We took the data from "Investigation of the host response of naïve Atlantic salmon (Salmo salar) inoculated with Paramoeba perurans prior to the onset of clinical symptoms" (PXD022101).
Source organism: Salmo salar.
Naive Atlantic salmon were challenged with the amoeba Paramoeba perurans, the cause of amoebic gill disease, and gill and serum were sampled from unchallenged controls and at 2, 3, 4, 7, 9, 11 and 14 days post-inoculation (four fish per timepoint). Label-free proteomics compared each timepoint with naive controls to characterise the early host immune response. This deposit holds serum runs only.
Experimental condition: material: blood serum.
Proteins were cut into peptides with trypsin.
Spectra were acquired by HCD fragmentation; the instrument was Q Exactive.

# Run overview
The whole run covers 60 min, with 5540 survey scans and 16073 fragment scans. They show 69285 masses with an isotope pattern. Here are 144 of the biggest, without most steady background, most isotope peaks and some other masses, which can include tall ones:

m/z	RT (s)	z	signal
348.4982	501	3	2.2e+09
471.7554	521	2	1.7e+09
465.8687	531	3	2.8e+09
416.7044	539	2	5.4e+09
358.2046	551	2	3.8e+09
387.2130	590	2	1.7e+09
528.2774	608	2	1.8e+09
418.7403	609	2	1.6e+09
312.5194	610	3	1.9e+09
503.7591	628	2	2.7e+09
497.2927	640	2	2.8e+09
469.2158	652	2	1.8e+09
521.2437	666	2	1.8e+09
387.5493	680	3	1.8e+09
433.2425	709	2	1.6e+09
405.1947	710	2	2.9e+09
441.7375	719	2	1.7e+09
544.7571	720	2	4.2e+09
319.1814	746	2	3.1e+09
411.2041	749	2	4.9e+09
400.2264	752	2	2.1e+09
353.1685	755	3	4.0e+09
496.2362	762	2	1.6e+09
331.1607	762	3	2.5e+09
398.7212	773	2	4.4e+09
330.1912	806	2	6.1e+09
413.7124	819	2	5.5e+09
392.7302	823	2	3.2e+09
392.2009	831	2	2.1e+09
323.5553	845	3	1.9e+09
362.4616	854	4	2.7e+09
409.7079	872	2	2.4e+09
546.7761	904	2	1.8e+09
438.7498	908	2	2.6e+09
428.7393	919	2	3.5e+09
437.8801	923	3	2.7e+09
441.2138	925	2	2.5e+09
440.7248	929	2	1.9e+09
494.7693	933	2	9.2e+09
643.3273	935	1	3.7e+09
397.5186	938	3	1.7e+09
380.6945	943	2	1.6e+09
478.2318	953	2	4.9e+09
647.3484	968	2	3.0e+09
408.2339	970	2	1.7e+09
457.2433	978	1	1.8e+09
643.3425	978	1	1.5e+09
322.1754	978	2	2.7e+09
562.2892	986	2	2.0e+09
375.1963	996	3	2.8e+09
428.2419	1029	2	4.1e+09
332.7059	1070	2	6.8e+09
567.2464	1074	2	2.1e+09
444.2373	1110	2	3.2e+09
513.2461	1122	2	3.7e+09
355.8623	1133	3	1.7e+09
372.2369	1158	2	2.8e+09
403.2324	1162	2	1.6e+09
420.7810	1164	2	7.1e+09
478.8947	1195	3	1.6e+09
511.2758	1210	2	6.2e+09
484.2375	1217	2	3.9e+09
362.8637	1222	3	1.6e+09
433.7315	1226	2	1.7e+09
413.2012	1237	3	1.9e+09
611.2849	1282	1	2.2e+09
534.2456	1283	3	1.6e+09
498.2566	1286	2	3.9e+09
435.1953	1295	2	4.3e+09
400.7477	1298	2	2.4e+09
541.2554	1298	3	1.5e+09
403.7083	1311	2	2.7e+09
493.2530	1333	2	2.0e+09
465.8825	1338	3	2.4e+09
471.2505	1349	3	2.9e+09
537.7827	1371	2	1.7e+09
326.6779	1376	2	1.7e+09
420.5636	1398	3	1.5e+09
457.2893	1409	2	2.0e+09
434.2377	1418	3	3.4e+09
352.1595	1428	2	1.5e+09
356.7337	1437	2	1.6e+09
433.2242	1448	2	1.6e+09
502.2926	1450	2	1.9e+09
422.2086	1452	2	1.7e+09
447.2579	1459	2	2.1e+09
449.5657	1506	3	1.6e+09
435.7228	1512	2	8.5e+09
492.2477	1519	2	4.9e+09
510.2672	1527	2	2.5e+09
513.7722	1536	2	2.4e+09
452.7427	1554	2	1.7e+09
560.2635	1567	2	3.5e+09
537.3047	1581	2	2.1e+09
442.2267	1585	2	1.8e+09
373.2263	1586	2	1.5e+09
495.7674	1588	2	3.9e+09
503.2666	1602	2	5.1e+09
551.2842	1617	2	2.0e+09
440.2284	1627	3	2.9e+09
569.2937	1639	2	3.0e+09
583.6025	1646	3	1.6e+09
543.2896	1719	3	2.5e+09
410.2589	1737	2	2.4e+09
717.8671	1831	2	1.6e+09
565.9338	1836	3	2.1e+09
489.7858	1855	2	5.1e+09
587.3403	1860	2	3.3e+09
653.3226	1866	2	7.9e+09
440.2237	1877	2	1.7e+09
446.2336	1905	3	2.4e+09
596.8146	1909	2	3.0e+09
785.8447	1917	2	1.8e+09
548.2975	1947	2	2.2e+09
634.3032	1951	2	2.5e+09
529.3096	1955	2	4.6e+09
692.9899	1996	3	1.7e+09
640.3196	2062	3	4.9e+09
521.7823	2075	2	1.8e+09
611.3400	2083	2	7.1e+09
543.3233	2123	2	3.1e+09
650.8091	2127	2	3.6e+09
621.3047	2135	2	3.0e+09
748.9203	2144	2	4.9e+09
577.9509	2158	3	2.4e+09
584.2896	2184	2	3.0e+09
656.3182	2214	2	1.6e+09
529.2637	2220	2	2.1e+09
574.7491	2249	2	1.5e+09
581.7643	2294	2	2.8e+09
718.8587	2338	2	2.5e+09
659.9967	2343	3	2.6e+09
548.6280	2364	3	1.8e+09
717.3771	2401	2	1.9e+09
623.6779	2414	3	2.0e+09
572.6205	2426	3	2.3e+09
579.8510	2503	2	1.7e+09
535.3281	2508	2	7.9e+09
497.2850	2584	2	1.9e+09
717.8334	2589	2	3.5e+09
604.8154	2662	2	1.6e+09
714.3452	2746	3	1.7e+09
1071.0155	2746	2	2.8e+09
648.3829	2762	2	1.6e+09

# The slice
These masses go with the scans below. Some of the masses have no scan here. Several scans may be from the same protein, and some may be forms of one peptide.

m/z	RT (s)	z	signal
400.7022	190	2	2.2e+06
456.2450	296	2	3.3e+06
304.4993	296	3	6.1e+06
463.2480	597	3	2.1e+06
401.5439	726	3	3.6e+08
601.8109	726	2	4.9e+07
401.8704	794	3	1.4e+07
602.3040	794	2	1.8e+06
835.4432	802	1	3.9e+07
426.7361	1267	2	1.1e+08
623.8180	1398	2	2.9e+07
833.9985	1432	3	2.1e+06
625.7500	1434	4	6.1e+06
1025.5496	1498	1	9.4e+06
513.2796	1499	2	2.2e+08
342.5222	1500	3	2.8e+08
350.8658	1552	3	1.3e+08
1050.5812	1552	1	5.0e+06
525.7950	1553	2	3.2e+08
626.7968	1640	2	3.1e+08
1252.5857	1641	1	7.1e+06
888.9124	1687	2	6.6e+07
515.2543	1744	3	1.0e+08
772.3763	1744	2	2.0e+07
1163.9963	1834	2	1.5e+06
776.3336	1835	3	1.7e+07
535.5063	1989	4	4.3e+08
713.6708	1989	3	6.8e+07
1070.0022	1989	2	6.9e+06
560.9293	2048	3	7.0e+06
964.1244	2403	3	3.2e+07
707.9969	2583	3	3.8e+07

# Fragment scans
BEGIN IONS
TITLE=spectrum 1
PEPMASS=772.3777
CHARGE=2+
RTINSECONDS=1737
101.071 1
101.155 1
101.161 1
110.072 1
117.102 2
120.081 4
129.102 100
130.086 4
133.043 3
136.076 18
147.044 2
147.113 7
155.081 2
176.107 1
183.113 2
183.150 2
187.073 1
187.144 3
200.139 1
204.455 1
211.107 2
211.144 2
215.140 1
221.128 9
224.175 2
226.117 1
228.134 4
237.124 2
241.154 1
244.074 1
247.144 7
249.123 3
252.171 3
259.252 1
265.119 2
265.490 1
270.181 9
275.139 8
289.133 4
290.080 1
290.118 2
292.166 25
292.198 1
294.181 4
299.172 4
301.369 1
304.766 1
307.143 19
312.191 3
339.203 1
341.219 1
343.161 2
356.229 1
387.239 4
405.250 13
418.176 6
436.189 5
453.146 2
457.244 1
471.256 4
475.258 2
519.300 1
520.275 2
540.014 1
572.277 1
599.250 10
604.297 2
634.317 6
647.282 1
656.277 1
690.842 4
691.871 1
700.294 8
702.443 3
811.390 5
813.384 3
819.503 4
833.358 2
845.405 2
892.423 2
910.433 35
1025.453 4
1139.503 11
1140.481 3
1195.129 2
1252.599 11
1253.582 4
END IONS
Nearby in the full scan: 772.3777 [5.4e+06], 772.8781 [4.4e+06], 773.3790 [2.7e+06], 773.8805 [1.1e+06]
Ranked matches:
- YKINDPLTYEC(cam)K (99%)
Source protein: Complement factor H (LOC106595673, A0ABM3CBC1)
What each peak is: 147.113 [y(1)]; 307.143 [y(2)]; 436.189 [y(3)]; 599.250 [y(4)]; 700.294 [y(5)]; 813.384 [y(6)]; 910.433 [y(7)]; 1025.453 [y(8)]; 1139.503 [y(9)]; 1252.599 [y(10)]; 690.842 [y(11)^2]; 292.166 [b(2)]; 405.250 [b(3)]; 519.300 [b(4)]; 634.317 [b(5)]; 129.102 [y(1)-H2O]; 130.086 [y(1)-NH3]; 289.133 [y(2)-H2O]; 290.118 [y(2)-NH3]; 418.176 [y(3)-H2O]; 892.423 [y(7)-H2O]; 275.139 [b(2)-NH3]; 387.239 [b(3)-H2O]; 183.150 [int PL-CO]; 187.144 [int LT-CO]; 200.139 [int IN-CO]; 211.144 [int PL]; 215.140 [int LT]; 228.134 [int IN]; 237.124 [int TY-CO]; 265.119 [int TY]; 290.080 [int EC(cam)]; 294.181 [int PLT-H2O]; 312.191 [int PLT]; 343.161 [int IND]; 356.229 [int KIN]; 453.146 [int YEC(cam)]; 471.256 [int KIND]; 475.258 [int PLTY]; 604.297 [int PLTYE]; 133.043 [C(cam) immonium]; 136.076 [Y immonium]

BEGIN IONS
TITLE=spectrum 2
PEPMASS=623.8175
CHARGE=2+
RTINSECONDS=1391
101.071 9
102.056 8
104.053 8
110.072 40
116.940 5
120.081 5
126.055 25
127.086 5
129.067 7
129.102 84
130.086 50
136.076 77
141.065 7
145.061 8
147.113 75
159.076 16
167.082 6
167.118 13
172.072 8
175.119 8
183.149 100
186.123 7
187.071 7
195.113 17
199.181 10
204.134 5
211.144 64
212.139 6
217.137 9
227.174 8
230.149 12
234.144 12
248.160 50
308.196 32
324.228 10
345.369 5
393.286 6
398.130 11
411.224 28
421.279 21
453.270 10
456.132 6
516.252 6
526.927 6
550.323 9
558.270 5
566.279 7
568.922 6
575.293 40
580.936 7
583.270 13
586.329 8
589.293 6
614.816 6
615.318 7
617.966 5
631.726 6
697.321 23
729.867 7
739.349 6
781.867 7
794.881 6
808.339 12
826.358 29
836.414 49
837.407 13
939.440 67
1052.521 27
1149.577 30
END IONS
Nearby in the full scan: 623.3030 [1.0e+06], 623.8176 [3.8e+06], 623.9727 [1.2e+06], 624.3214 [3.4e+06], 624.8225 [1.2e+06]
Ranked matches:
- PPIIENGDYTK (99%)
Source protein: Complement factor H (LOC106595673, A0ABM3CBC1)
What each peak is: 147.113 [y(1)]; 248.160 [y(2)]; 411.224 [y(3)]; 583.270 [y(5)]; 697.321 [y(6)]; 826.358 [y(7)]; 939.440 [y(8)]; 1052.521 [y(9)]; 1149.577 [y(10)]; 575.293 [y(10)^2]; 195.113 [b(2)]; 308.196 [b(3)]; 421.279 [b(4)]; 550.323 [b(5)]; 836.414 [b(8)]; 129.102 [y(1)-H2O]; 130.086 [y(1)-NH3]; 230.149 [y(2)-H2O]; 808.339 [y(7)-H2O]; 167.118 [a(2)]; 393.286 [a(4)]; 614.816 [parent-H2O^2]; 172.072 [int NG]; 183.149 [int PI-CO]; 199.181 [int II-CO]; 211.144 [int PI]; 227.174 [int II]; 324.228 [int PII]; 453.270 [int PIIE]; 102.056 [E immonium]; 136.076 [Y immonium]; 615.318 [parent-H2O^2 iso1]

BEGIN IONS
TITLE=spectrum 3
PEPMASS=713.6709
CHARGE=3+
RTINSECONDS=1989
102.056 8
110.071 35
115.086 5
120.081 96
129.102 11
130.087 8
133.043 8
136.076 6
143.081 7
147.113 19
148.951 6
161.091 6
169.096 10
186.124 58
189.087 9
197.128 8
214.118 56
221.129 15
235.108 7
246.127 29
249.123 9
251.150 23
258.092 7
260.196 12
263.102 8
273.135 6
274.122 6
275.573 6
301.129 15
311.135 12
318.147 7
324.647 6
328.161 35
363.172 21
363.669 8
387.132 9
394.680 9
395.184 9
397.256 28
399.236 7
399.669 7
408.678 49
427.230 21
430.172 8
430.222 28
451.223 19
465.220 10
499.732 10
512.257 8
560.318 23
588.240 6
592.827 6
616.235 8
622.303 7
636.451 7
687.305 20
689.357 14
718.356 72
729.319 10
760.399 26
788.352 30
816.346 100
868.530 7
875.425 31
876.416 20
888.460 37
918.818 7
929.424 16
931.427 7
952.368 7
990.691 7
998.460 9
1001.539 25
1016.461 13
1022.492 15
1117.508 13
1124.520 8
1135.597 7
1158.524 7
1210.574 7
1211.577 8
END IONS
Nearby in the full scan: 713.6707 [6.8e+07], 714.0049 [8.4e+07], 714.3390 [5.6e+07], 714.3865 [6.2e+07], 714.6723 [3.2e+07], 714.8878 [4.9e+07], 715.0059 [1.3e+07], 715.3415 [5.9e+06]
Ranked matches:
- C(cam)LRPC(cam)EISTFDAEYHLK (99%)
Source protein: Complement factor H (LOC106595673, A0ABM3CBC1)
What each peak is: 147.113 [y(1)]; 260.196 [y(2)]; 397.256 [y(3)]; 560.318 [y(4)]; 689.357 [y(5)]; 760.399 [y(6)]; 875.425 [y(7)]; 1022.492 [y(8)]; 1210.574 [y(10)]; 274.122 [b(2)]; 430.222 [b(3)]; 687.305 [b(5)]; 816.346 [b(6)]; 408.678 [b(6)^2]; 929.424 [b(7)]; 465.220 [b(7)^2]; 1016.461 [b(8)]; 1117.508 [b(9)]; 129.102 [y(1)-H2O]; 130.087 [y(1)-NH3]; 399.669 [b(6)-H2O^2]; 998.460 [b(8)-H2O]; 499.732 [b(8)-H2O^2]; 133.043 [a(1)]; 246.127 [a(2)]; 788.352 [a(6)]; 161.091 [int ST-CO]; 189.087 [int ST]; 221.129 [int TF-CO]; 235.108 [int FD-CO]; 249.123 [int TF]; 251.150 [int HL]; 258.092 [int PC(cam)]; 263.102 [int FD]; 273.135 [int YH-CO]; 301.129 [int YH]; 387.132 [int PC(cam)E]; 430.172 [int EYH]; 102.056 [E immonium]; 110.071 [H immonium]; 120.081 [F immonium]; 136.076 [Y immonium]; 1211.577 [y(10) iso1]
Apparently also in the isolation window: NVNVIGIPQNTMK (2+, m/z 714.39): 214.118 [b(2)]; 328.161 [b(3)]; 427.230 [b(4)]; 718.356 [y(6)]; 888.460 [y(8)]; 1001.539 [y(9)]

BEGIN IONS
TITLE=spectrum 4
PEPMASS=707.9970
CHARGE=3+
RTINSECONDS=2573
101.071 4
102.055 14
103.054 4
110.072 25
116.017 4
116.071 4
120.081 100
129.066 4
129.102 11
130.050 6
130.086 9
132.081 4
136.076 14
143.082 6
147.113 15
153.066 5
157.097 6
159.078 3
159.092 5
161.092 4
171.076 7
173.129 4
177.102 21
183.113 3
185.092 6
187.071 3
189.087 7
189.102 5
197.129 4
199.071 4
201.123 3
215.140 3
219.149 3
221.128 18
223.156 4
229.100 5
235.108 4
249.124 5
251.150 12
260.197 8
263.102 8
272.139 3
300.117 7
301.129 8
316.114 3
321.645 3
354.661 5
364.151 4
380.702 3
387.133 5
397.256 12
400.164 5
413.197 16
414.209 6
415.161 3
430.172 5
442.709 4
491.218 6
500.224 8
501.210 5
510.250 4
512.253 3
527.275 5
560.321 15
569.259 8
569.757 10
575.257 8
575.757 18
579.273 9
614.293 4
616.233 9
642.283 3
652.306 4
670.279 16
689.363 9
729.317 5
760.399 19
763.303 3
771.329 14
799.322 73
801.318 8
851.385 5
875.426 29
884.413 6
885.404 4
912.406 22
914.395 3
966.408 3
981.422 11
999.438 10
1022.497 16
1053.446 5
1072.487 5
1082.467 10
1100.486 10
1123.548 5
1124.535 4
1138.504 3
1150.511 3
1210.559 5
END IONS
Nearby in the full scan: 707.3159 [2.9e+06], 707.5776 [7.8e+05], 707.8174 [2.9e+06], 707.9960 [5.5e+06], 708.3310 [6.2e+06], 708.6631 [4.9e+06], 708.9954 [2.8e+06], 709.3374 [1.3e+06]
Against scan 3, this peptide measures about 17.02 Da lighter. Shared peaks include that scan's y(1), y(2), y(3), y(4), y(5), y(6), y(7) and y(8). Shifted by that mass, divided by the ion's charge: that scan's b(3) to 413.197, b(5) to 670.279, b(6) to 799.322, b(6)^2 to 400.164, b(7) to 912.406.
Ranked matches:
- C(pyrocam)LRPC(cam)EISTFDAEYHLK (70%)
- something else (30%)
Source protein: Complement factor H (LOC106595673, A0ABM3CBC1), if the peptide is right
What each peak is: 147.113 [y(1)]; 260.197 [y(2)]; 397.256 [y(3)]; 560.321 [y(4)]; 689.363 [y(5)]; 760.399 [y(6)]; 380.702 [y(6)^2]; 875.426 [y(7)]; 1022.497 [y(8)]; 1123.548 [y(9)]; 413.197 [b(3)]; 510.250 [b(4)]; 670.279 [b(5)]; 799.322 [b(6)]; 400.164 [b(6)^2]; 912.406 [b(7)]; 999.438 [b(8)]; 500.224 [b(8)^2]; 1100.486 [b(9)]; 129.102 [y(1)-H2O]; 130.086 [y(1)-NH3]; 981.422 [b(8)-H2O]; 491.218 [b(8)-H2O^2]; 1082.467 [b(9)-H2O]; 116.017 [a(1)]; 229.100 [a(2)]; 642.283 [a(5)]; 771.329 [a(6)]; 884.413 [a(7)]; 1072.487 [a(9)]; 159.078 [int DA-CO]; 161.092 [int ST-CO]; 171.076 [int ST-H2O]; 173.129 [int IS-CO]; 183.113 [int IS-H2O]; 187.071 [int DA]; 189.087 [int ST]; 201.123 [int IS]; 221.128 [int TF-CO]; 223.156 [int HL-CO]; 235.108 [int FD-CO]; 249.124 [int TF]; 251.150 [int HL]; 263.102 [int FD]; 301.129 [int YH]; 316.114 [int DAE]; 364.151 [int TFD]; 387.133 [int PC(cam)E]; 430.172 [int EYH]; 501.210 [int AEYH]; 527.275 [int LRPC(cam)]; 102.055 [E immonium]; 110.072 [H immonium]; 120.081 [F immonium]; 136.076 [Y immonium]

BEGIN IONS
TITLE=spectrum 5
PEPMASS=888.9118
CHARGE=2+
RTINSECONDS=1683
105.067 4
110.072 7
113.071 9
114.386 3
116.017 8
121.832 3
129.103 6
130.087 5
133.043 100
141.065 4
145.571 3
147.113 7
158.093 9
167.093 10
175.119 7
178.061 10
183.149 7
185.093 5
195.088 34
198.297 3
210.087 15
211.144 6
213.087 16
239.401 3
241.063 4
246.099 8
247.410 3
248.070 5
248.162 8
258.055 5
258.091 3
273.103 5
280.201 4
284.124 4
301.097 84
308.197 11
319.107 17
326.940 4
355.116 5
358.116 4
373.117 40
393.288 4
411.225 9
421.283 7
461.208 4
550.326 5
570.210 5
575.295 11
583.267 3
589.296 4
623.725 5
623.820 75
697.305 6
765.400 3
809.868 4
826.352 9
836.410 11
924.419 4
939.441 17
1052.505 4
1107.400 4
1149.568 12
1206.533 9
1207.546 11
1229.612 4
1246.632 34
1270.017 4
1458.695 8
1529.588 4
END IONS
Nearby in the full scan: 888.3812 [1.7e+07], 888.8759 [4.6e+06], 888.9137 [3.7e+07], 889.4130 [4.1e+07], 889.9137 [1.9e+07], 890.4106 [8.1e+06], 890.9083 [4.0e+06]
Relative to scan 2, the neutral mass is about 530.19 Da heavier. Shared peaks include that scan's y(3), y(5), y(6), y(7), y(8), y(9), y(10) and y(10)^2.
Ranked matches:
- ASC(cam)PDPPIIENGDYTK (99%)
Source protein: Complement factor H (LOC106595673, A0ABM3CBC1)
What each peak is: 147.113 [y(1)]; 248.162 [y(2)]; 411.225 [y(3)]; 583.267 [y(5)]; 697.305 [y(6)]; 826.352 [y(7)]; 939.441 [y(8)]; 1052.505 [y(9)]; 1149.568 [y(10)]; 575.295 [y(10)^2]; 1246.632 [y(11)]; 623.820 [y(11)^2]; 1458.695 [y(13)]; 809.868 [y(14)^2]; 319.107 [b(3)]; 129.103 [y(1)-H2O]; 130.087 [y(1)-NH3]; 1229.612 [y(11)-NH3]; 141.065 [b(2)-H2O]; 301.097 [b(3)-H2O]; 183.149 [int PI-CO]; 185.093 [int PD-CO]; 211.144 [int PI]; 213.087 [int PD]; 248.070 [int SC(cam)]; 258.091 [int C(cam)P]; 308.197 [int PPI]; 373.117 [int C(cam)PD]; 421.283 [int PPII]; 550.326 [int PPIIE]; 133.043 [C(cam) immonium]

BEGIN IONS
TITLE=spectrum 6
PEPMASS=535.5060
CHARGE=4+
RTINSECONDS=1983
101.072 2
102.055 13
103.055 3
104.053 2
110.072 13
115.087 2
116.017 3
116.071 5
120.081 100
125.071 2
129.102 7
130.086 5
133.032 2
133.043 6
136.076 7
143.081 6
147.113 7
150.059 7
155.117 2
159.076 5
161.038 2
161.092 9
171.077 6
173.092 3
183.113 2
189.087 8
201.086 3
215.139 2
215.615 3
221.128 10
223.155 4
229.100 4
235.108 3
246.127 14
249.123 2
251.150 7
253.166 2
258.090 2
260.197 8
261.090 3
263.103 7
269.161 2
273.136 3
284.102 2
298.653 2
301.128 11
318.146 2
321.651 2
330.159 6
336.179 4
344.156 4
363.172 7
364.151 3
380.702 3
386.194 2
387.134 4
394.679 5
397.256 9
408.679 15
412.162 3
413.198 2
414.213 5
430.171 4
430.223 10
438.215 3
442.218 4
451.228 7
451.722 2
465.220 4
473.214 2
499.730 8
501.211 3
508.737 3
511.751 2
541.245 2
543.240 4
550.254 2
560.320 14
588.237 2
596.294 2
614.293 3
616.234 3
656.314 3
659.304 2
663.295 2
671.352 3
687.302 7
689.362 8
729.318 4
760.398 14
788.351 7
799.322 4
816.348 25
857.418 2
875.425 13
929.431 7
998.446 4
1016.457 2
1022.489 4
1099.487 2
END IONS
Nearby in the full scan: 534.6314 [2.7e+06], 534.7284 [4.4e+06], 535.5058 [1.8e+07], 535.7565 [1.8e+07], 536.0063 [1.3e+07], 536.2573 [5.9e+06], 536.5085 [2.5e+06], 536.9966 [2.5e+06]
Same neutral mass as scan 3, in a different charge state and at about the same time. Shared peaks include scan 3's y(1), y(2), y(3), y(4), y(5), y(6), y(7) and y(8).
Ranked matches:
- C(cam)LRPC(cam)EISTFDAEYHLK (99%)
Source protein: Complement factor H (LOC106595673, A0ABM3CBC1)
What each peak is: 147.113 [y(1)]; 260.197 [y(2)]; 397.256 [y(3)]; 560.320 [y(4)]; 689.362 [y(5)]; 760.398 [y(6)]; 380.702 [y(6)^2]; 875.425 [y(7)]; 438.215 [y(7)^2]; 1022.489 [y(8)]; 511.751 [y(8)^2]; 430.223 [b(3)]; 215.615 [b(3)^2]; 687.302 [b(5)]; 344.156 [b(5)^2]; 816.348 [b(6)]; 408.679 [b(6)^2]; 929.431 [b(7)]; 465.220 [b(7)^2]; 1016.457 [b(8)]; 508.737 [b(8)^2]; 129.102 [y(1)-H2O]; 130.086 [y(1)-NH3]; 671.352 [y(5)-H2O]; 336.179 [y(5)-H2O^2]; 857.418 [y(7)-H2O]; 413.198 [b(3)-NH3]; 799.322 [b(6)-NH3]; 998.446 [b(8)-H2O]; 499.730 [b(8)-H2O^2]; 550.254 [b(9)-H2O^2]; 133.043 [a(1)]; 246.127 [a(2)]; 788.351 [a(6)]; 161.092 [int ST-CO]; 171.077 [int ST-H2O]; 173.092 [int AE-CO]; 189.087 [int ST]; 201.086 [int AE]; 221.128 [int TF-CO]; 223.155 [int HL-CO]; 235.108 [int FD-CO]; 249.123 [int TF]; 251.150 [int HL]; 258.090 [int PC(cam)]; 263.103 [int FD]; 273.136 [int YH-CO]; 301.128 [int YH]; 364.151 [int TFD]; 387.134 [int PC(cam)E]; 412.162 [int EYH-H2O]; 414.213 [int YHL]; 430.171 [int EYH]; 501.211 [int AEYH]; 102.055 [E immonium]; 110.072 [H immonium]; 120.081 [F immonium]; 136.076 [Y immonium]

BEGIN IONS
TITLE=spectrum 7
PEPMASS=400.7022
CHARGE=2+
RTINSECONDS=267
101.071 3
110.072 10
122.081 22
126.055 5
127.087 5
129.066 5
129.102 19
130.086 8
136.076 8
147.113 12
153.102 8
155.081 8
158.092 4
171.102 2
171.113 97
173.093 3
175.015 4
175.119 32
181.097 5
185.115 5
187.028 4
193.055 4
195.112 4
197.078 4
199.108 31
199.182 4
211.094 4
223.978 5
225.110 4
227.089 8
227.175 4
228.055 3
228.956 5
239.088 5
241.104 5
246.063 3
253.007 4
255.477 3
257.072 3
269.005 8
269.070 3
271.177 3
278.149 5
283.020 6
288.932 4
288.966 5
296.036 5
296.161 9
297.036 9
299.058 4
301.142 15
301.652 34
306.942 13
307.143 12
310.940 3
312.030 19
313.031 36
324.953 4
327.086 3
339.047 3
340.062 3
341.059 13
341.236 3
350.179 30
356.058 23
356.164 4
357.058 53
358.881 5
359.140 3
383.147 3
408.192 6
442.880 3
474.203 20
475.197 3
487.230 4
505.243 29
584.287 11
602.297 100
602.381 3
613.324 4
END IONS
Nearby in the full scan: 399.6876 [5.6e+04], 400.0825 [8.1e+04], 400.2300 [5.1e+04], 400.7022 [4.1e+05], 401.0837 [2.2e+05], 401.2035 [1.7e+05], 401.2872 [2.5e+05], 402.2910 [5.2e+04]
Ranked matches:
- TPPPTC(cam)K (99%)
Source protein: Complement factor H (LOC106595673, A0ABM3CBC1)
What each peak is: 147.113 [y(1)]; 307.143 [y(2)]; 408.192 [y(3)]; 505.243 [y(4)]; 602.297 [y(5)]; 301.652 [y(5)^2]; 350.179 [y(6)^2]; 199.108 [b(2)]; 296.161 [b(3)]; 129.102 [y(1)-H2O]; 130.086 [y(1)-NH3]; 487.230 [y(4)-H2O]; 584.287 [y(5)-H2O]; 181.097 [b(2)-H2O]; 278.149 [b(3)-H2O]; 171.113 [a(2)]; 195.112 [int PP]; 359.140 [int PTC(cam)]

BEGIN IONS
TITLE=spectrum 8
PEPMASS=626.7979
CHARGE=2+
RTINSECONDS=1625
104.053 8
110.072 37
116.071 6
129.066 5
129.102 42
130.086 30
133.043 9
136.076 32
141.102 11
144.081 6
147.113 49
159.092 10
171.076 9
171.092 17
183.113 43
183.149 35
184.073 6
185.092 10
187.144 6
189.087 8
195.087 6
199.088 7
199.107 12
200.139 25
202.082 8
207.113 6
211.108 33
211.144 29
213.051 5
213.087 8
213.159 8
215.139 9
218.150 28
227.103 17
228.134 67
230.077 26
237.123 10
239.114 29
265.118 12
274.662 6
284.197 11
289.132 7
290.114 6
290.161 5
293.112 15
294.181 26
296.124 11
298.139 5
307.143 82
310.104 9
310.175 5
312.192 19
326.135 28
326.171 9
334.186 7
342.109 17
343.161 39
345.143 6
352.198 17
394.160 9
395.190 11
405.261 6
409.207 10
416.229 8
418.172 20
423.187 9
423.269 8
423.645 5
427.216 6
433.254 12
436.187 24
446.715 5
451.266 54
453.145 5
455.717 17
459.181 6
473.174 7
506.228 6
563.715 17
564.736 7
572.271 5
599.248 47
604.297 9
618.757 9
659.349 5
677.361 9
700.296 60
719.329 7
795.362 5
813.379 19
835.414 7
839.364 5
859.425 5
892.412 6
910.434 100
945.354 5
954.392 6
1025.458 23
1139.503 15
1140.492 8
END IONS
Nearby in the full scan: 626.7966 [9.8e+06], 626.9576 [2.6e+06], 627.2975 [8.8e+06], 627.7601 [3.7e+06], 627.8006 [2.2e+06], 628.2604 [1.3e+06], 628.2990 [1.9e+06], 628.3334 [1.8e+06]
Compared with scan 1, this peptide measures about 291.16 Da lighter. Shared peaks include scan 1's y(2), y(3), y(4), y(5), y(6), y(7), y(8) and y(9). Moved by the same mass: that scan's b(4) to 228.134 (b(2) here), b(5) to 343.161 (b(3) here).
Ranked matches:
- INDPLTYEC(cam)K (99%)
Source protein: Complement factor H (LOC106595673, A0ABM3CBC1)
What each peak is: 147.113 [y(1)]; 307.143 [y(2)]; 436.187 [y(3)]; 599.248 [y(4)]; 700.296 [y(5)]; 813.379 [y(6)]; 910.434 [y(7)]; 455.717 [y(7)^2]; 1025.458 [y(8)]; 1139.503 [y(9)]; 228.134 [b(2)]; 343.161 [b(3)]; 129.102 [y(1)-H2O]; 130.086 [y(1)-NH3]; 289.132 [y(2)-H2O]; 290.114 [y(2)-NH3]; 418.172 [y(3)-H2O]; 795.362 [y(6)-H2O]; 446.715 [y(7)-H2O^2]; 211.108 [b(2)-NH3]; 326.135 [b(3)-NH3]; 423.187 [b(4)-NH3]; 200.139 [a(2)]; 183.149 [int PL-CO]; 185.092 [int DP-CO]; 187.144 [int LT-CO]; 202.082 [int ND-CO]; 211.144 [int PL]; 213.087 [int DP]; 215.139 [int LT]; 230.077 [int ND]; 237.123 [int TY-CO]; 265.118 [int TY]; 293.112 [int YE]; 294.181 [int PLT-H2O]; 312.192 [int PLT]; 326.171 [int DPL]; 394.160 [int TYE]; 427.216 [int DPLT]; 453.145 [int YEC(cam)]; 604.297 [int PLTYE]; 133.043 [C(cam) immonium]; 136.076 [Y immonium]

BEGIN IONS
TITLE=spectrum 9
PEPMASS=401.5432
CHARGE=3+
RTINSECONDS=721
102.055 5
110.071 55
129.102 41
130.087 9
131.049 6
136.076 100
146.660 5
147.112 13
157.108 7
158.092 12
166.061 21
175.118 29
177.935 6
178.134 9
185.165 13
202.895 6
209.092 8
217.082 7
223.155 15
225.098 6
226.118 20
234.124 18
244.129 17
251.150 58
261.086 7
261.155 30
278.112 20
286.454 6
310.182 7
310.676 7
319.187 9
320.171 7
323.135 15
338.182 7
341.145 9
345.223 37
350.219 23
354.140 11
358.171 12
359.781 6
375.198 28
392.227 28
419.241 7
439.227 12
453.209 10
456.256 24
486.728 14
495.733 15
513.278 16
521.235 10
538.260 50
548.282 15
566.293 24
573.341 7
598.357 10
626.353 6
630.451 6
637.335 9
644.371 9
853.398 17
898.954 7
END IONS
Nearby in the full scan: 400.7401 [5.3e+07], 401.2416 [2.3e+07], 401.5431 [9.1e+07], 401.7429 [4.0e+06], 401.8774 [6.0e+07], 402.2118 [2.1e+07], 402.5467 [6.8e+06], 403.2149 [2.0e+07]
Ranked matches:
- VLHSEVYNNK (99%)
Source protein: Complement factor H (LOC106595673, A0ABM3CBC1)
What each peak is: 147.112 [y(1)]; 261.155 [y(2)]; 375.198 [y(3)]; 538.260 [y(4)]; 637.335 [y(5)]; 853.398 [y(7)]; 495.733 [y(8)^2]; 350.219 [b(3)]; 566.293 [b(5)]; 129.102 [y(1)-H2O]; 130.087 [y(1)-NH3]; 244.129 [y(2)-NH3]; 358.171 [y(3)-NH3]; 521.235 [y(4)-NH3]; 486.728 [y(8)-H2O^2]; 419.241 [b(4)-H2O]; 548.282 [b(5)-H2O]; 185.165 [a(2)]; 217.082 [int SE]; 223.155 [int LH-CO]; 225.098 [int HS]; 251.150 [int LH]; 278.112 [int YN]; 320.171 [int LHS-H2O]; 338.182 [int LHS]; 354.140 [int HSE]; 453.209 [int HSEV]; 102.055 [E immonium]; 110.071 [H immonium]; 136.076 [Y immonium]

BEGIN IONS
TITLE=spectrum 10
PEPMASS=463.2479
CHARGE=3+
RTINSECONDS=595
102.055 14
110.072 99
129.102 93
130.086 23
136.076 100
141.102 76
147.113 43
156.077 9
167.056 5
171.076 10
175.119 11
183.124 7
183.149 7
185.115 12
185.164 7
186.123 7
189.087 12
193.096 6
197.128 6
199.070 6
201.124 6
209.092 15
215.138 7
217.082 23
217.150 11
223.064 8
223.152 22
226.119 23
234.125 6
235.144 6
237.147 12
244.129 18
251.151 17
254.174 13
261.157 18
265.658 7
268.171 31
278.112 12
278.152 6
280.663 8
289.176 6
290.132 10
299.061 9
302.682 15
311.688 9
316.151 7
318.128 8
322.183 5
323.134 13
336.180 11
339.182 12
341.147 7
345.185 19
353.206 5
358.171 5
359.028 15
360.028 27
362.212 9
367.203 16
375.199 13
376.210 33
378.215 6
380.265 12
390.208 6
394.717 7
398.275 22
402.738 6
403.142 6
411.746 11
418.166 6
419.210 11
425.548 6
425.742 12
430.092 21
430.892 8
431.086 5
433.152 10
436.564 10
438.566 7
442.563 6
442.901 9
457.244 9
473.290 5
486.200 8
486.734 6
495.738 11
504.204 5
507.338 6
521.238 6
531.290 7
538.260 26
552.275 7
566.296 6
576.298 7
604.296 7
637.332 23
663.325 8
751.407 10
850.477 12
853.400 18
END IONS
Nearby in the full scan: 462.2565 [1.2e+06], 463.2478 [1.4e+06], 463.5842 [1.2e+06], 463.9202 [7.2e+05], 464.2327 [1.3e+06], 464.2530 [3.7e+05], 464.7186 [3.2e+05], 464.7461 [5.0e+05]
Against scan 9, this peptide measures about 185.11 Da heavier. The peaks in common include that scan's y(1), y(2), y(3), y(4), y(5), y(7) and y(8)^2. Shifted by that mass: that scan's b(5) to 751.407 (b(6) here).
Ranked matches:
- K(cam)VLHSEVYNNK (60%)
- (cam)-KVLHSEVYNNK (25%)
The doubt is over which residue is modified.
Source protein: Complement factor H (LOC106595673, A0ABM3CBC1)
What each peak is, taking the likeliest candidate: 147.113 [y(1)]; 261.157 [y(2)]; 375.199 [y(3)]; 538.260 [y(4)]; 637.332 [y(5)]; 853.400 [y(7)]; 495.738 [y(8)^2]; 552.275 [y(9)^2]; 398.275 [b(3)]; 268.171 [b(4)^2]; 311.688 [b(5)^2]; 751.407 [b(6)]; 376.210 [b(6)^2]; 850.477 [b(7)]; 425.742 [b(7)^2]; 129.102 [y(1)-H2O]; 130.086 [y(1)-NH3]; 244.129 [y(2)-NH3]; 358.171 [y(3)-NH3]; 521.238 [y(4)-NH3]; 486.734 [y(8)-H2O^2]; 380.265 [b(3)-H2O]; 302.682 [b(5)-H2O^2]; 367.203 [b(6)-H2O^2]; 457.244 [parent-H2O^3]; 189.087 [int SE-CO]; 199.070 [int SE-H2O]; 217.082 [int SE]; 251.151 [int LH]; 278.112 [int YN]; 316.151 [int SEV]; 102.055 [E immonium]; 110.072 [H immonium]; 136.076 [Y immonium]

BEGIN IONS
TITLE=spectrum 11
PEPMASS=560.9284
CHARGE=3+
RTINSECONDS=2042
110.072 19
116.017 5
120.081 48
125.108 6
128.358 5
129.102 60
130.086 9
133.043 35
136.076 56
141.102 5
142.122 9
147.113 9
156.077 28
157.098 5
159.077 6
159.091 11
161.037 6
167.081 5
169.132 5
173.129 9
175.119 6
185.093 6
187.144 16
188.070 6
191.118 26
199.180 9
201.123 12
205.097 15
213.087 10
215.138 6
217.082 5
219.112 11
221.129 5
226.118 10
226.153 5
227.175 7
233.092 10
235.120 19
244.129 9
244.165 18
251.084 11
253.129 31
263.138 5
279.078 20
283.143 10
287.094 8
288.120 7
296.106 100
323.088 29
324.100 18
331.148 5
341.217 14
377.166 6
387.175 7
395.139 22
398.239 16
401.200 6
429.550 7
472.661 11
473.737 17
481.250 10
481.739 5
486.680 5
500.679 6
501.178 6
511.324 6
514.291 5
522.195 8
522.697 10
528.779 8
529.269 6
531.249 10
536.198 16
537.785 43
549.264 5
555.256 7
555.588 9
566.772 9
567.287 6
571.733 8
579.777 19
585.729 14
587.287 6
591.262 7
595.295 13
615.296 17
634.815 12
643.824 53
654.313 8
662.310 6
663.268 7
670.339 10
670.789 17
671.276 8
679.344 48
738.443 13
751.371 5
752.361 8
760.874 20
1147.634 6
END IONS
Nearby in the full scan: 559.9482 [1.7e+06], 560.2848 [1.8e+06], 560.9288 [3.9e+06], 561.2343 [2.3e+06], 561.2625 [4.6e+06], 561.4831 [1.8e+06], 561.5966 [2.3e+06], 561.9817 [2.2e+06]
Ranked matches: unidentified

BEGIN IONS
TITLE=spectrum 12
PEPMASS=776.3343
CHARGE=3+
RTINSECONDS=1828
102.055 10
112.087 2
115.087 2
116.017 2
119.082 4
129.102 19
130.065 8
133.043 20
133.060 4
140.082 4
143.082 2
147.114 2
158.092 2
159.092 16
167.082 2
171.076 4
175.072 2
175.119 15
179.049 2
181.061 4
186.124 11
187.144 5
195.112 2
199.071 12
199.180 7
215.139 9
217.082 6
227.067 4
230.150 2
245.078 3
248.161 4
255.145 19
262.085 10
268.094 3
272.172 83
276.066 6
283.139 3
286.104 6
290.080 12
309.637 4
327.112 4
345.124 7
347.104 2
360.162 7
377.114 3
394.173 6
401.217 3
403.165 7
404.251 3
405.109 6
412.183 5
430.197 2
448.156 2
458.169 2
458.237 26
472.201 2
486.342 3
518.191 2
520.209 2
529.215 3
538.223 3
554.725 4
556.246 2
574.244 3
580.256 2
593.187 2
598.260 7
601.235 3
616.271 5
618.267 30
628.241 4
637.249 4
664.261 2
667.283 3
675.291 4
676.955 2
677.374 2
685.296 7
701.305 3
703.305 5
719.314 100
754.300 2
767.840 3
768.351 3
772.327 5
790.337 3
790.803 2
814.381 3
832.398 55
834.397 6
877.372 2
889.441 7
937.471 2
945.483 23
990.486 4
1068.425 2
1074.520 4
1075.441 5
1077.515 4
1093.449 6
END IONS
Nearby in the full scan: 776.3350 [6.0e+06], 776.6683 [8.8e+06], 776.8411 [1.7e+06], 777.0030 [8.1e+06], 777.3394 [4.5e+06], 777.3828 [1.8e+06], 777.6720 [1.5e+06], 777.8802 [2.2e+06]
Ranked matches:
- EDGKWSSSTDC(cam)ELITC(cam)GEPR (99%)
Source protein: Complement factor H (LOC106595673, A0ABM3CBC1)
What each peak is: 175.119 [y(1)]; 272.172 [y(2)]; 401.217 [y(3)]; 458.237 [y(4)]; 618.267 [y(5)]; 309.637 [y(5)^2]; 719.314 [y(6)]; 360.162 [y(6)^2]; 832.398 [y(7)]; 945.483 [y(8)]; 1074.520 [y(9)]; 675.291 [y(11)^2]; 245.078 [b(2)]; 430.197 [b(4)]; 616.271 [b(5)]; 703.305 [b(6)]; 790.337 [b(7)]; 877.372 [b(8)]; 1093.449 [b(10)]; 158.092 [y(1)-NH3]; 255.145 [y(2)-NH3]; 601.235 [y(5)-NH3]; 701.305 [y(6)-H2O]; 814.381 [y(7)-H2O]; 227.067 [b(2)-H2O]; 412.183 [b(4)-H2O]; 598.260 [b(5)-H2O]; 685.296 [b(6)-H2O]; 772.327 [b(7)-H2O]; 1075.441 [b(10)-H2O]; 538.223 [b(10)-H2O^2]; 1068.425 [b(19)-NH3^2]; 102.055 [a(1)]; 217.082 [a(2)]; 175.072 [int SS]; 186.124 [int GK]; 187.144 [int IT-CO]; 215.139 [int IT]; 262.085 [int TC(cam)]; 276.066 [int DC(cam)]; 290.080 [int C(cam)E]; 347.104 [int C(cam)GE]; 377.114 [int TDC(cam)]; 403.165 [int C(cam)EL]; 405.109 [int DC(cam)E]; 518.191 [int DC(cam)EL]; 112.087 [R-NH3 immonium]; 133.043 [C(cam) immonium]; 159.092 [W immonium]

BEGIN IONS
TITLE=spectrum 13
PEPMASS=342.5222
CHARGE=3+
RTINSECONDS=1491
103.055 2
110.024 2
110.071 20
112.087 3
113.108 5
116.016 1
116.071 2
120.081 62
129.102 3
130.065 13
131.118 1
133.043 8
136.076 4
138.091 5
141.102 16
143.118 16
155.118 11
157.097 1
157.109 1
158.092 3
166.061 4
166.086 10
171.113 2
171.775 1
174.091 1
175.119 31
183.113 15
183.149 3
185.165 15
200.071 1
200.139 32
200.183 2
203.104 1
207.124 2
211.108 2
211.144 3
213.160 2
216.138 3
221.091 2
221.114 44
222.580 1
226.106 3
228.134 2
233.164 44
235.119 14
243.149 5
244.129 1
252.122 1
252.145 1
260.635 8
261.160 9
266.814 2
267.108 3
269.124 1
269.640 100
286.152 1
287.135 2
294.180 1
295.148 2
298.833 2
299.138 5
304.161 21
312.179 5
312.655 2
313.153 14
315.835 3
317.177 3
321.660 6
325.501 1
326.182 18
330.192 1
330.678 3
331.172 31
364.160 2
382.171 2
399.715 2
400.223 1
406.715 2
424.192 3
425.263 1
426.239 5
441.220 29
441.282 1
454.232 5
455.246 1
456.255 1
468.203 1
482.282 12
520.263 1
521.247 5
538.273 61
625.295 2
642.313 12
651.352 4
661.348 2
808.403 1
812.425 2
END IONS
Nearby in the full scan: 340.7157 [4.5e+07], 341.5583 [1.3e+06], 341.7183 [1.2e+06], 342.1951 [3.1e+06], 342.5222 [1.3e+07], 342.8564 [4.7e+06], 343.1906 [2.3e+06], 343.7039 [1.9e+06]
Ranked matches:
- NLFLPHER (99%)
Source protein: Complement factor H (LOC106595673, A0ABM3CBC1)
What each peak is: 175.119 [y(1)]; 304.161 [y(2)]; 441.220 [y(3)]; 221.114 [y(3)^2]; 538.273 [y(4)]; 269.640 [y(4)^2]; 651.352 [y(5)]; 326.182 [y(5)^2]; 399.715 [y(6)^2]; 266.814 [y(6)^3]; 456.255 [y(7)^2]; 228.134 [b(2)]; 157.109 [y(1)-H2O]; 158.092 [y(1)-NH3]; 286.152 [y(2)-H2O]; 287.135 [y(2)-NH3]; 424.192 [y(3)-NH3]; 520.263 [y(4)-H2O]; 521.247 [y(4)-NH3]; 260.635 [y(4)-H2O^2]; 317.177 [y(5)-H2O^2]; 211.108 [b(2)-NH3]; 200.139 [a(2)]; 183.149 [int LP-CO]; 207.124 [int PH-CO]; 211.144 [int LP]; 233.164 [int LF-CO]; 235.119 [int PH]; 261.160 [int LF]; 267.108 [int HE]; 364.160 [int PHE]; 110.071 [H immonium]; 112.087 [R-NH3 immonium]; 120.081 [F immonium]

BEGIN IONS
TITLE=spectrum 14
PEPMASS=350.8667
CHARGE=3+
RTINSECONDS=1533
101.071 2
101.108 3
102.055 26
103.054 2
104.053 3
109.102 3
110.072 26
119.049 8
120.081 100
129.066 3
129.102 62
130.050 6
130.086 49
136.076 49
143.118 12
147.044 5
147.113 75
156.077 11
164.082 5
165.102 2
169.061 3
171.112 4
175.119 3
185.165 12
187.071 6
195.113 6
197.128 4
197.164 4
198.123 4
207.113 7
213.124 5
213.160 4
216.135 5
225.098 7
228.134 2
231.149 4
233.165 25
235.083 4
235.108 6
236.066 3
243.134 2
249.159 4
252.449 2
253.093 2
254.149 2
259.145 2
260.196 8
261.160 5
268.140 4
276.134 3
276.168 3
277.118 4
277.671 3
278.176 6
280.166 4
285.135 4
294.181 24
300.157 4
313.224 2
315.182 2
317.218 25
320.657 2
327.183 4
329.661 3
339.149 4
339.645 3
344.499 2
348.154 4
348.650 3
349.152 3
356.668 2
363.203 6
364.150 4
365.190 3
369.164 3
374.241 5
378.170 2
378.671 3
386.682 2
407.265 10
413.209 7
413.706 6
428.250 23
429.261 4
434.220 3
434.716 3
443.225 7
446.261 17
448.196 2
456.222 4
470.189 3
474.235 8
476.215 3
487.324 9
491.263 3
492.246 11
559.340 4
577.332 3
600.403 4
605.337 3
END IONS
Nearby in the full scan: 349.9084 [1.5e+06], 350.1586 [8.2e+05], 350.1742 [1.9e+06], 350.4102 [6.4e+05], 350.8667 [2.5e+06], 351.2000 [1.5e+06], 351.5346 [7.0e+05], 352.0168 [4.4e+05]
Ranked matches:
- KSFEIEGLK (99%)
Source protein: Complement factor H (LOC106595673, A0ABM3CBC1)
What each peak is: 147.113 [y(1)]; 260.196 [y(2)]; 317.218 [y(3)]; 446.261 [y(4)]; 559.340 [y(5)]; 216.135 [b(2)]; 363.203 [b(3)]; 492.246 [b(4)]; 129.102 [y(1)-H2O]; 130.086 [y(1)-NH3]; 428.250 [y(4)-H2O]; 198.123 [b(2)-H2O]; 474.235 [b(4)-H2O]; 101.108 [a(1)]; 300.157 [int IEG]; 364.150 [int SFE]; 102.055 [E immonium]; 120.081 [F immonium]

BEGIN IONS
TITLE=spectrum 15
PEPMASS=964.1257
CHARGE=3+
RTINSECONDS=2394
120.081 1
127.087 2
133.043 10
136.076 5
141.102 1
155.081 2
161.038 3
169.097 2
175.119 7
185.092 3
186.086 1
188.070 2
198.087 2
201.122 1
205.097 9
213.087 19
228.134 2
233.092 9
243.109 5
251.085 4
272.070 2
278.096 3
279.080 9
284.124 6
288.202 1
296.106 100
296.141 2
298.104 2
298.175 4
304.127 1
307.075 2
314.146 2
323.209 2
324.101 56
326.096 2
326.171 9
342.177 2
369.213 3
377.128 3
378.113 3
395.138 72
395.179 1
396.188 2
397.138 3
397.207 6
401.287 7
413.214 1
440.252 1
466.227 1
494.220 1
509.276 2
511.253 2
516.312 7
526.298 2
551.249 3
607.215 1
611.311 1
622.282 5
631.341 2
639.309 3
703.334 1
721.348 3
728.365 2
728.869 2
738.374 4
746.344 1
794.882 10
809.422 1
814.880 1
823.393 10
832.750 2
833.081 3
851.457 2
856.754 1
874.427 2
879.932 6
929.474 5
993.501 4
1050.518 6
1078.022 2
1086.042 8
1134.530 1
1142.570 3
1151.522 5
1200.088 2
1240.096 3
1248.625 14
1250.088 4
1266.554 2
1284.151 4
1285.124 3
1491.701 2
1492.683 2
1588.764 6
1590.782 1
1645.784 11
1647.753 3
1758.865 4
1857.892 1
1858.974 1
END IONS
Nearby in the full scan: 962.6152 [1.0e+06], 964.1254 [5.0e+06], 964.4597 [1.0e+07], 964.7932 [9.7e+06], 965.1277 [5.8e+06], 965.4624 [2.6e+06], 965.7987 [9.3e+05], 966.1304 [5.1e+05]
Ranked matches:
- C(cam)YAPDIANGAVIGPPKDNYNEDDILR (99%)
Source protein: Complement factor H (LOC106595673, A0ABM3CBC1)
What each peak is: 175.119 [y(1)]; 288.202 [y(2)]; 401.287 [y(3)]; 516.312 [y(4)]; 631.341 [y(5)]; 874.427 [y(7)]; 1151.522 [y(9)]; 1266.554 [y(10)]; 1491.701 [y(12)]; 746.344 [y(12)^2]; 1588.764 [y(13)]; 794.882 [y(13)^2]; 1645.784 [y(14)]; 823.393 [y(14)^2]; 1758.865 [y(15)]; 879.932 [y(15)^2]; 929.474 [y(16)^2]; 993.501 [y(18)^2]; 1050.518 [y(19)^2]; 1086.042 [y(20)^2]; 1142.570 [y(21)^2]; 1200.088 [y(22)^2]; 1248.625 [y(23)^2]; 832.750 [y(23)^3]; 1284.151 [y(24)^2]; 324.101 [b(2)]; 395.138 [b(3)]; 607.215 [b(5)]; 814.880 [y(14)-NH3^2]; 1240.096 [y(23)-NH3^2]; 377.128 [b(3)-H2O]; 133.043 [a(1)]; 296.106 [a(2)]; 127.087 [int GP-CO]; 141.102 [int AP-CO]; 155.081 [int GP]; 169.097 [int AP]; 185.092 [int PD-CO]; 186.086 [int AN]; 213.087 [int PD]; 228.134 [int GAV]; 243.109 [int ANG]; 284.124 [int APD]; 314.146 [int ANGA]; 323.209 [int PPK]; 326.171 [int PDI]; 342.177 [int NGAV]; 397.207 [int APDI]; 511.253 [int PDIAN]; 136.076 [Y immonium]; 833.081 [y(23)^3 iso1]

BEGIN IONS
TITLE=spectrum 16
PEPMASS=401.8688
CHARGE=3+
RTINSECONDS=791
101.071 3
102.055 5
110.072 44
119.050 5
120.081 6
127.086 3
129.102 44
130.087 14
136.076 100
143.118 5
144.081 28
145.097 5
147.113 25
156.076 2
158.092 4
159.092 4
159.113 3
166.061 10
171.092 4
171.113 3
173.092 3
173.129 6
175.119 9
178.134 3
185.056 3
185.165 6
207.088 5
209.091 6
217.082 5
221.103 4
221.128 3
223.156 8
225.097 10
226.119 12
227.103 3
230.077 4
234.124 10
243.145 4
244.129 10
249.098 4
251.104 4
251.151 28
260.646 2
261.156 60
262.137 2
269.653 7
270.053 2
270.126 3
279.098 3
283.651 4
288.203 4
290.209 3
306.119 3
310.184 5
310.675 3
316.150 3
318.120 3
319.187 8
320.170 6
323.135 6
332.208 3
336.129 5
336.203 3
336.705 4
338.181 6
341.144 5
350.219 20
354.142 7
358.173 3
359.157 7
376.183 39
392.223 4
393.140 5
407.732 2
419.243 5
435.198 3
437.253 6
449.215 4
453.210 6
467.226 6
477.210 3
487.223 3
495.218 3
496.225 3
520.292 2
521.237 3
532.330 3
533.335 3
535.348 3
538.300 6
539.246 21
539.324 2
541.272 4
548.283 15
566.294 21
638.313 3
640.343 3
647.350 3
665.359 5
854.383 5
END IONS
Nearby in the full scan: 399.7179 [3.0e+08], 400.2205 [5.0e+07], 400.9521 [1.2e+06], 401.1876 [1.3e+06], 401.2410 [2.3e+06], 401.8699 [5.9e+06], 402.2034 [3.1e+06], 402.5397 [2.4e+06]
Against scan 9, this peptide measures about 0.98 Da heavier. Shared peaks include scan 9's b(3), b(5), y(1) and y(2). Moved by the same mass, divided by the ion's charge: scan 9's y(3) to 376.183, y(4) to 539.246, y(5) to 638.313, y(7) to 854.383, y(8)^2 to 496.225.
Ranked matches:
- VLHSEVYN(deam)NK (90%)
Source protein: Complement factor H (LOC106595673, A0ABM3CBC1)
What each peak is: 147.113 [y(1)]; 261.156 [y(2)]; 376.183 [y(3)]; 539.246 [y(4)]; 270.126 [y(4)^2]; 638.313 [y(5)]; 854.383 [y(7)]; 496.225 [y(8)^2]; 350.219 [b(3)]; 437.253 [b(4)]; 566.294 [b(5)]; 283.651 [b(5)^2]; 665.359 [b(6)]; 129.102 [y(1)-H2O]; 130.087 [y(1)-NH3]; 243.145 [y(2)-H2O]; 244.129 [y(2)-NH3]; 358.173 [y(3)-H2O]; 359.157 [y(3)-NH3]; 521.237 [y(4)-H2O]; 487.223 [y(8)-H2O^2]; 332.208 [b(3)-H2O]; 419.243 [b(4)-H2O]; 548.283 [b(5)-H2O]; 647.350 [b(6)-H2O]; 185.165 [a(2)]; 538.300 [a(5)]; 207.088 [int HS-H2O]; 217.082 [int SE]; 223.156 [int LH-CO]; 225.097 [int HS]; 230.077 [int N(deam)N]; 251.104 [int YN(deam)-CO]; 251.151 [int LH]; 279.098 [int YN(deam)]; 316.150 [int SEV]; 320.170 [int LHS-H2O]; 336.129 [int HSE-H2O]; 338.181 [int LHS]; 354.142 [int HSE]; 393.140 [int YN(deam)N]; 453.210 [int HSEV]; 467.226 [int LHSE]; 102.055 [E immonium]; 110.072 [H immonium]; 136.076 [Y immonium]

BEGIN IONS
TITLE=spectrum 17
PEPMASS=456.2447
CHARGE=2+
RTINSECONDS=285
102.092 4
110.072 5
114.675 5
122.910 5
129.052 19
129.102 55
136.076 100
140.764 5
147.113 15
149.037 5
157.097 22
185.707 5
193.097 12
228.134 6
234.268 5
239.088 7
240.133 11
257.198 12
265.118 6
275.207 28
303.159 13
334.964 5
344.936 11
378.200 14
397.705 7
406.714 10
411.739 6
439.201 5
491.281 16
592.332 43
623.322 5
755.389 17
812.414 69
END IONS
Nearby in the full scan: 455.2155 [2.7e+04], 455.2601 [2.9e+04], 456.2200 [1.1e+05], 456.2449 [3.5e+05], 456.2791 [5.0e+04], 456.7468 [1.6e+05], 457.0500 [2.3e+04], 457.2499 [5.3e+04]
Ranked matches:
- VGYTSEKK (99%)
Source protein: Complement factor H (LOC106595673, A0ABM3CBC1)
What each peak is: 147.113 [y(1)]; 275.207 [y(2)]; 491.281 [y(4)]; 592.332 [y(5)]; 755.389 [y(6)]; 378.200 [y(6)^2]; 812.414 [y(7)]; 406.714 [y(7)^2]; 157.097 [b(2)]; 257.198 [y(2)-H2O]; 397.705 [y(7)-H2O^2]; 129.102 [a(2)]; 265.118 [int YT]; 136.076 [Y immonium]

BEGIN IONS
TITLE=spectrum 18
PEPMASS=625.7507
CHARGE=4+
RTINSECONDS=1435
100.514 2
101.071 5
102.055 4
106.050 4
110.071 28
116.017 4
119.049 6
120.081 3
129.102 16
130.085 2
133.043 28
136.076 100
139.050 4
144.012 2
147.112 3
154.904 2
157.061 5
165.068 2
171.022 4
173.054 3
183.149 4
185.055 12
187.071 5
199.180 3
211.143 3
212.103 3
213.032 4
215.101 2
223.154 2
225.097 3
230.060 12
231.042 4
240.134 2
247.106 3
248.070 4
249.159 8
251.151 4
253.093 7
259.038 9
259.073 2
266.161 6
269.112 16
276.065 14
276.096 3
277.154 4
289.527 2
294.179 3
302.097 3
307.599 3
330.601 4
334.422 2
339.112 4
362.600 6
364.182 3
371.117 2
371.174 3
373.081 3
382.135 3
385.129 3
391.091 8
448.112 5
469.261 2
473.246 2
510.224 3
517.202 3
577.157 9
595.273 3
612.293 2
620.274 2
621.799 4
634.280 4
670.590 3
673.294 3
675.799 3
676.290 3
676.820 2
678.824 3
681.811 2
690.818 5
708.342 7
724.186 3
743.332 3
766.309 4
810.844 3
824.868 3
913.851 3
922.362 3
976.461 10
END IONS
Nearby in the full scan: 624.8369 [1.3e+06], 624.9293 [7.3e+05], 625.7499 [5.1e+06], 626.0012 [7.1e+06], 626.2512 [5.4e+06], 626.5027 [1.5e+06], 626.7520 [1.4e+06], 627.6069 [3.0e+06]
Ranked matches:
- C(cam)DDGEM(ox)QYEDHKPIC(cam)SHLYS (99%)
Source protein: Complement factor H (LOC106595673, A0ABM3CBC1)
What each peak is: 106.050 [y(1)]; 269.112 [y(2)]; 766.309 [y(6)]; 976.461 [y(8)]; 678.824 [y(11)^2]; 743.332 [y(12)^2]; 824.868 [y(13)^2]; 276.065 [b(2)]; 391.091 [b(3)]; 448.112 [b(4)]; 577.157 [b(5)]; 724.186 [b(6)]; 364.182 [y(3)-H2O]; 612.293 [y(10)-H2O^2]; 373.081 [b(3)-H2O]; 133.043 [a(1)]; 248.070 [a(2)]; 173.054 [int DG]; 183.149 [int PI-CO]; 187.071 [int GE]; 211.143 [int PI]; 223.154 [int HL-CO]; 225.097 [int SH]; 249.159 [int LY-CO]; 251.151 [int HL]; 253.093 [int DH]; 266.161 [int HK]; 277.154 [int LY]; 302.097 [int DGE]; 371.174 [int PIC(cam)]; 382.135 [int EDH]; 385.129 [int C(cam)SH]; 101.071 [Q immonium]; 102.055 [E immonium]; 110.071 [H immonium]; 136.076 [Y immonium]

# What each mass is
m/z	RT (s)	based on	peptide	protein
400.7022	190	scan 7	TPPPTC(cam)K	Complement factor H (A0ABM3CBC1)
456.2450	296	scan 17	VGYTSEKK	Complement factor H (A0ABM3CBC1)
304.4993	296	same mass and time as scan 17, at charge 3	VGYTSEKK	Complement factor H (A0ABM3CBC1)
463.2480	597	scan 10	K(cam)VLHSEVYNNK (site uncertain)	Complement factor H (A0ABM3CBC1)
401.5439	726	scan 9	VLHSEVYNNK	Complement factor H (A0ABM3CBC1)
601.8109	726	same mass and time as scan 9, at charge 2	VLHSEVYNNK	Complement factor H (A0ABM3CBC1)
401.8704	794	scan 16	VLHSEVYN(deam)NK	Complement factor H (A0ABM3CBC1)
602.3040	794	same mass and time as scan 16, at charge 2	VLHSEVYN(deam)NK	Complement factor H (A0ABM3CBC1)
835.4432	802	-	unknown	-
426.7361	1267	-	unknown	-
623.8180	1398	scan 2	PPIIENGDYTK	Complement factor H (A0ABM3CBC1)
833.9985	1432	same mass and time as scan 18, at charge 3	C(cam)DDGEM(ox)QYEDHKPIC(cam)SHLYS	Complement factor H (A0ABM3CBC1)
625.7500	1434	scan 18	C(cam)DDGEM(ox)QYEDHKPIC(cam)SHLYS	Complement factor H (A0ABM3CBC1)
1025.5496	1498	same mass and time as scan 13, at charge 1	NLFLPHER	Complement factor H (A0ABM3CBC1)
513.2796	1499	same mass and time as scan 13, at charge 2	NLFLPHER	Complement factor H (A0ABM3CBC1)
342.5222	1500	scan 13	NLFLPHER	Complement factor H (A0ABM3CBC1)
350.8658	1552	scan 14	KSFEIEGLK	Complement factor H (A0ABM3CBC1)
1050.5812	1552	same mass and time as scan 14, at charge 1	KSFEIEGLK	Complement factor H (A0ABM3CBC1)
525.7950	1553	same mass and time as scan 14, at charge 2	KSFEIEGLK	Complement factor H (A0ABM3CBC1)
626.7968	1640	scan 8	INDPLTYEC(cam)K	Complement factor H (A0ABM3CBC1)
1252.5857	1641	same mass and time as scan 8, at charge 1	INDPLTYEC(cam)K	Complement factor H (A0ABM3CBC1)
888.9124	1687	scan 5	ASC(cam)PDPPIIENGDYTK	Complement factor H (A0ABM3CBC1)
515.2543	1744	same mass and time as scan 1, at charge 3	YKINDPLTYEC(cam)K	Complement factor H (A0ABM3CBC1)
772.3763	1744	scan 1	YKINDPLTYEC(cam)K	Complement factor H (A0ABM3CBC1)
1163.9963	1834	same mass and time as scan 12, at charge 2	EDGKWSSSTDC(cam)ELITC(cam)GEPR	Complement factor H (A0ABM3CBC1)
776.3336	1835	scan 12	EDGKWSSSTDC(cam)ELITC(cam)GEPR	Complement factor H (A0ABM3CBC1)
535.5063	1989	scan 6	C(cam)LRPC(cam)EISTFDAEYHLK	Complement factor H (A0ABM3CBC1)
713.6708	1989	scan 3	C(cam)LRPC(cam)EISTFDAEYHLK	Complement factor H (A0ABM3CBC1)
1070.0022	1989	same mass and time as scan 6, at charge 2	C(cam)LRPC(cam)EISTFDAEYHLK	Complement factor H (A0ABM3CBC1)
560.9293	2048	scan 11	unknown	-
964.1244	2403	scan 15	C(cam)YAPDIANGAVIGPPKDNYNEDDILR	Complement factor H (A0ABM3CBC1)
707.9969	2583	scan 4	C(pyrocam)LRPC(cam)EISTFDAEYHLK (uncertain)	Complement factor H (A0ABM3CBC1), if the peptide is right

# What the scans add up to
- Scans 1, 2, 3, 5, 6, 7, 8, 9, 10, 12, 13, 14, 15, 16, 17 and 18: 14 peptides of Complement factor H (LOC106595673, A0ABM3CBC1). These scans cover residues 209-234, 289-296, 321-340, 412-423, 531-541, 550-557, 611-619, 630-636, 695-710, 751-767 and 806-825 of its 825 residues. Scan 4 may belong here too.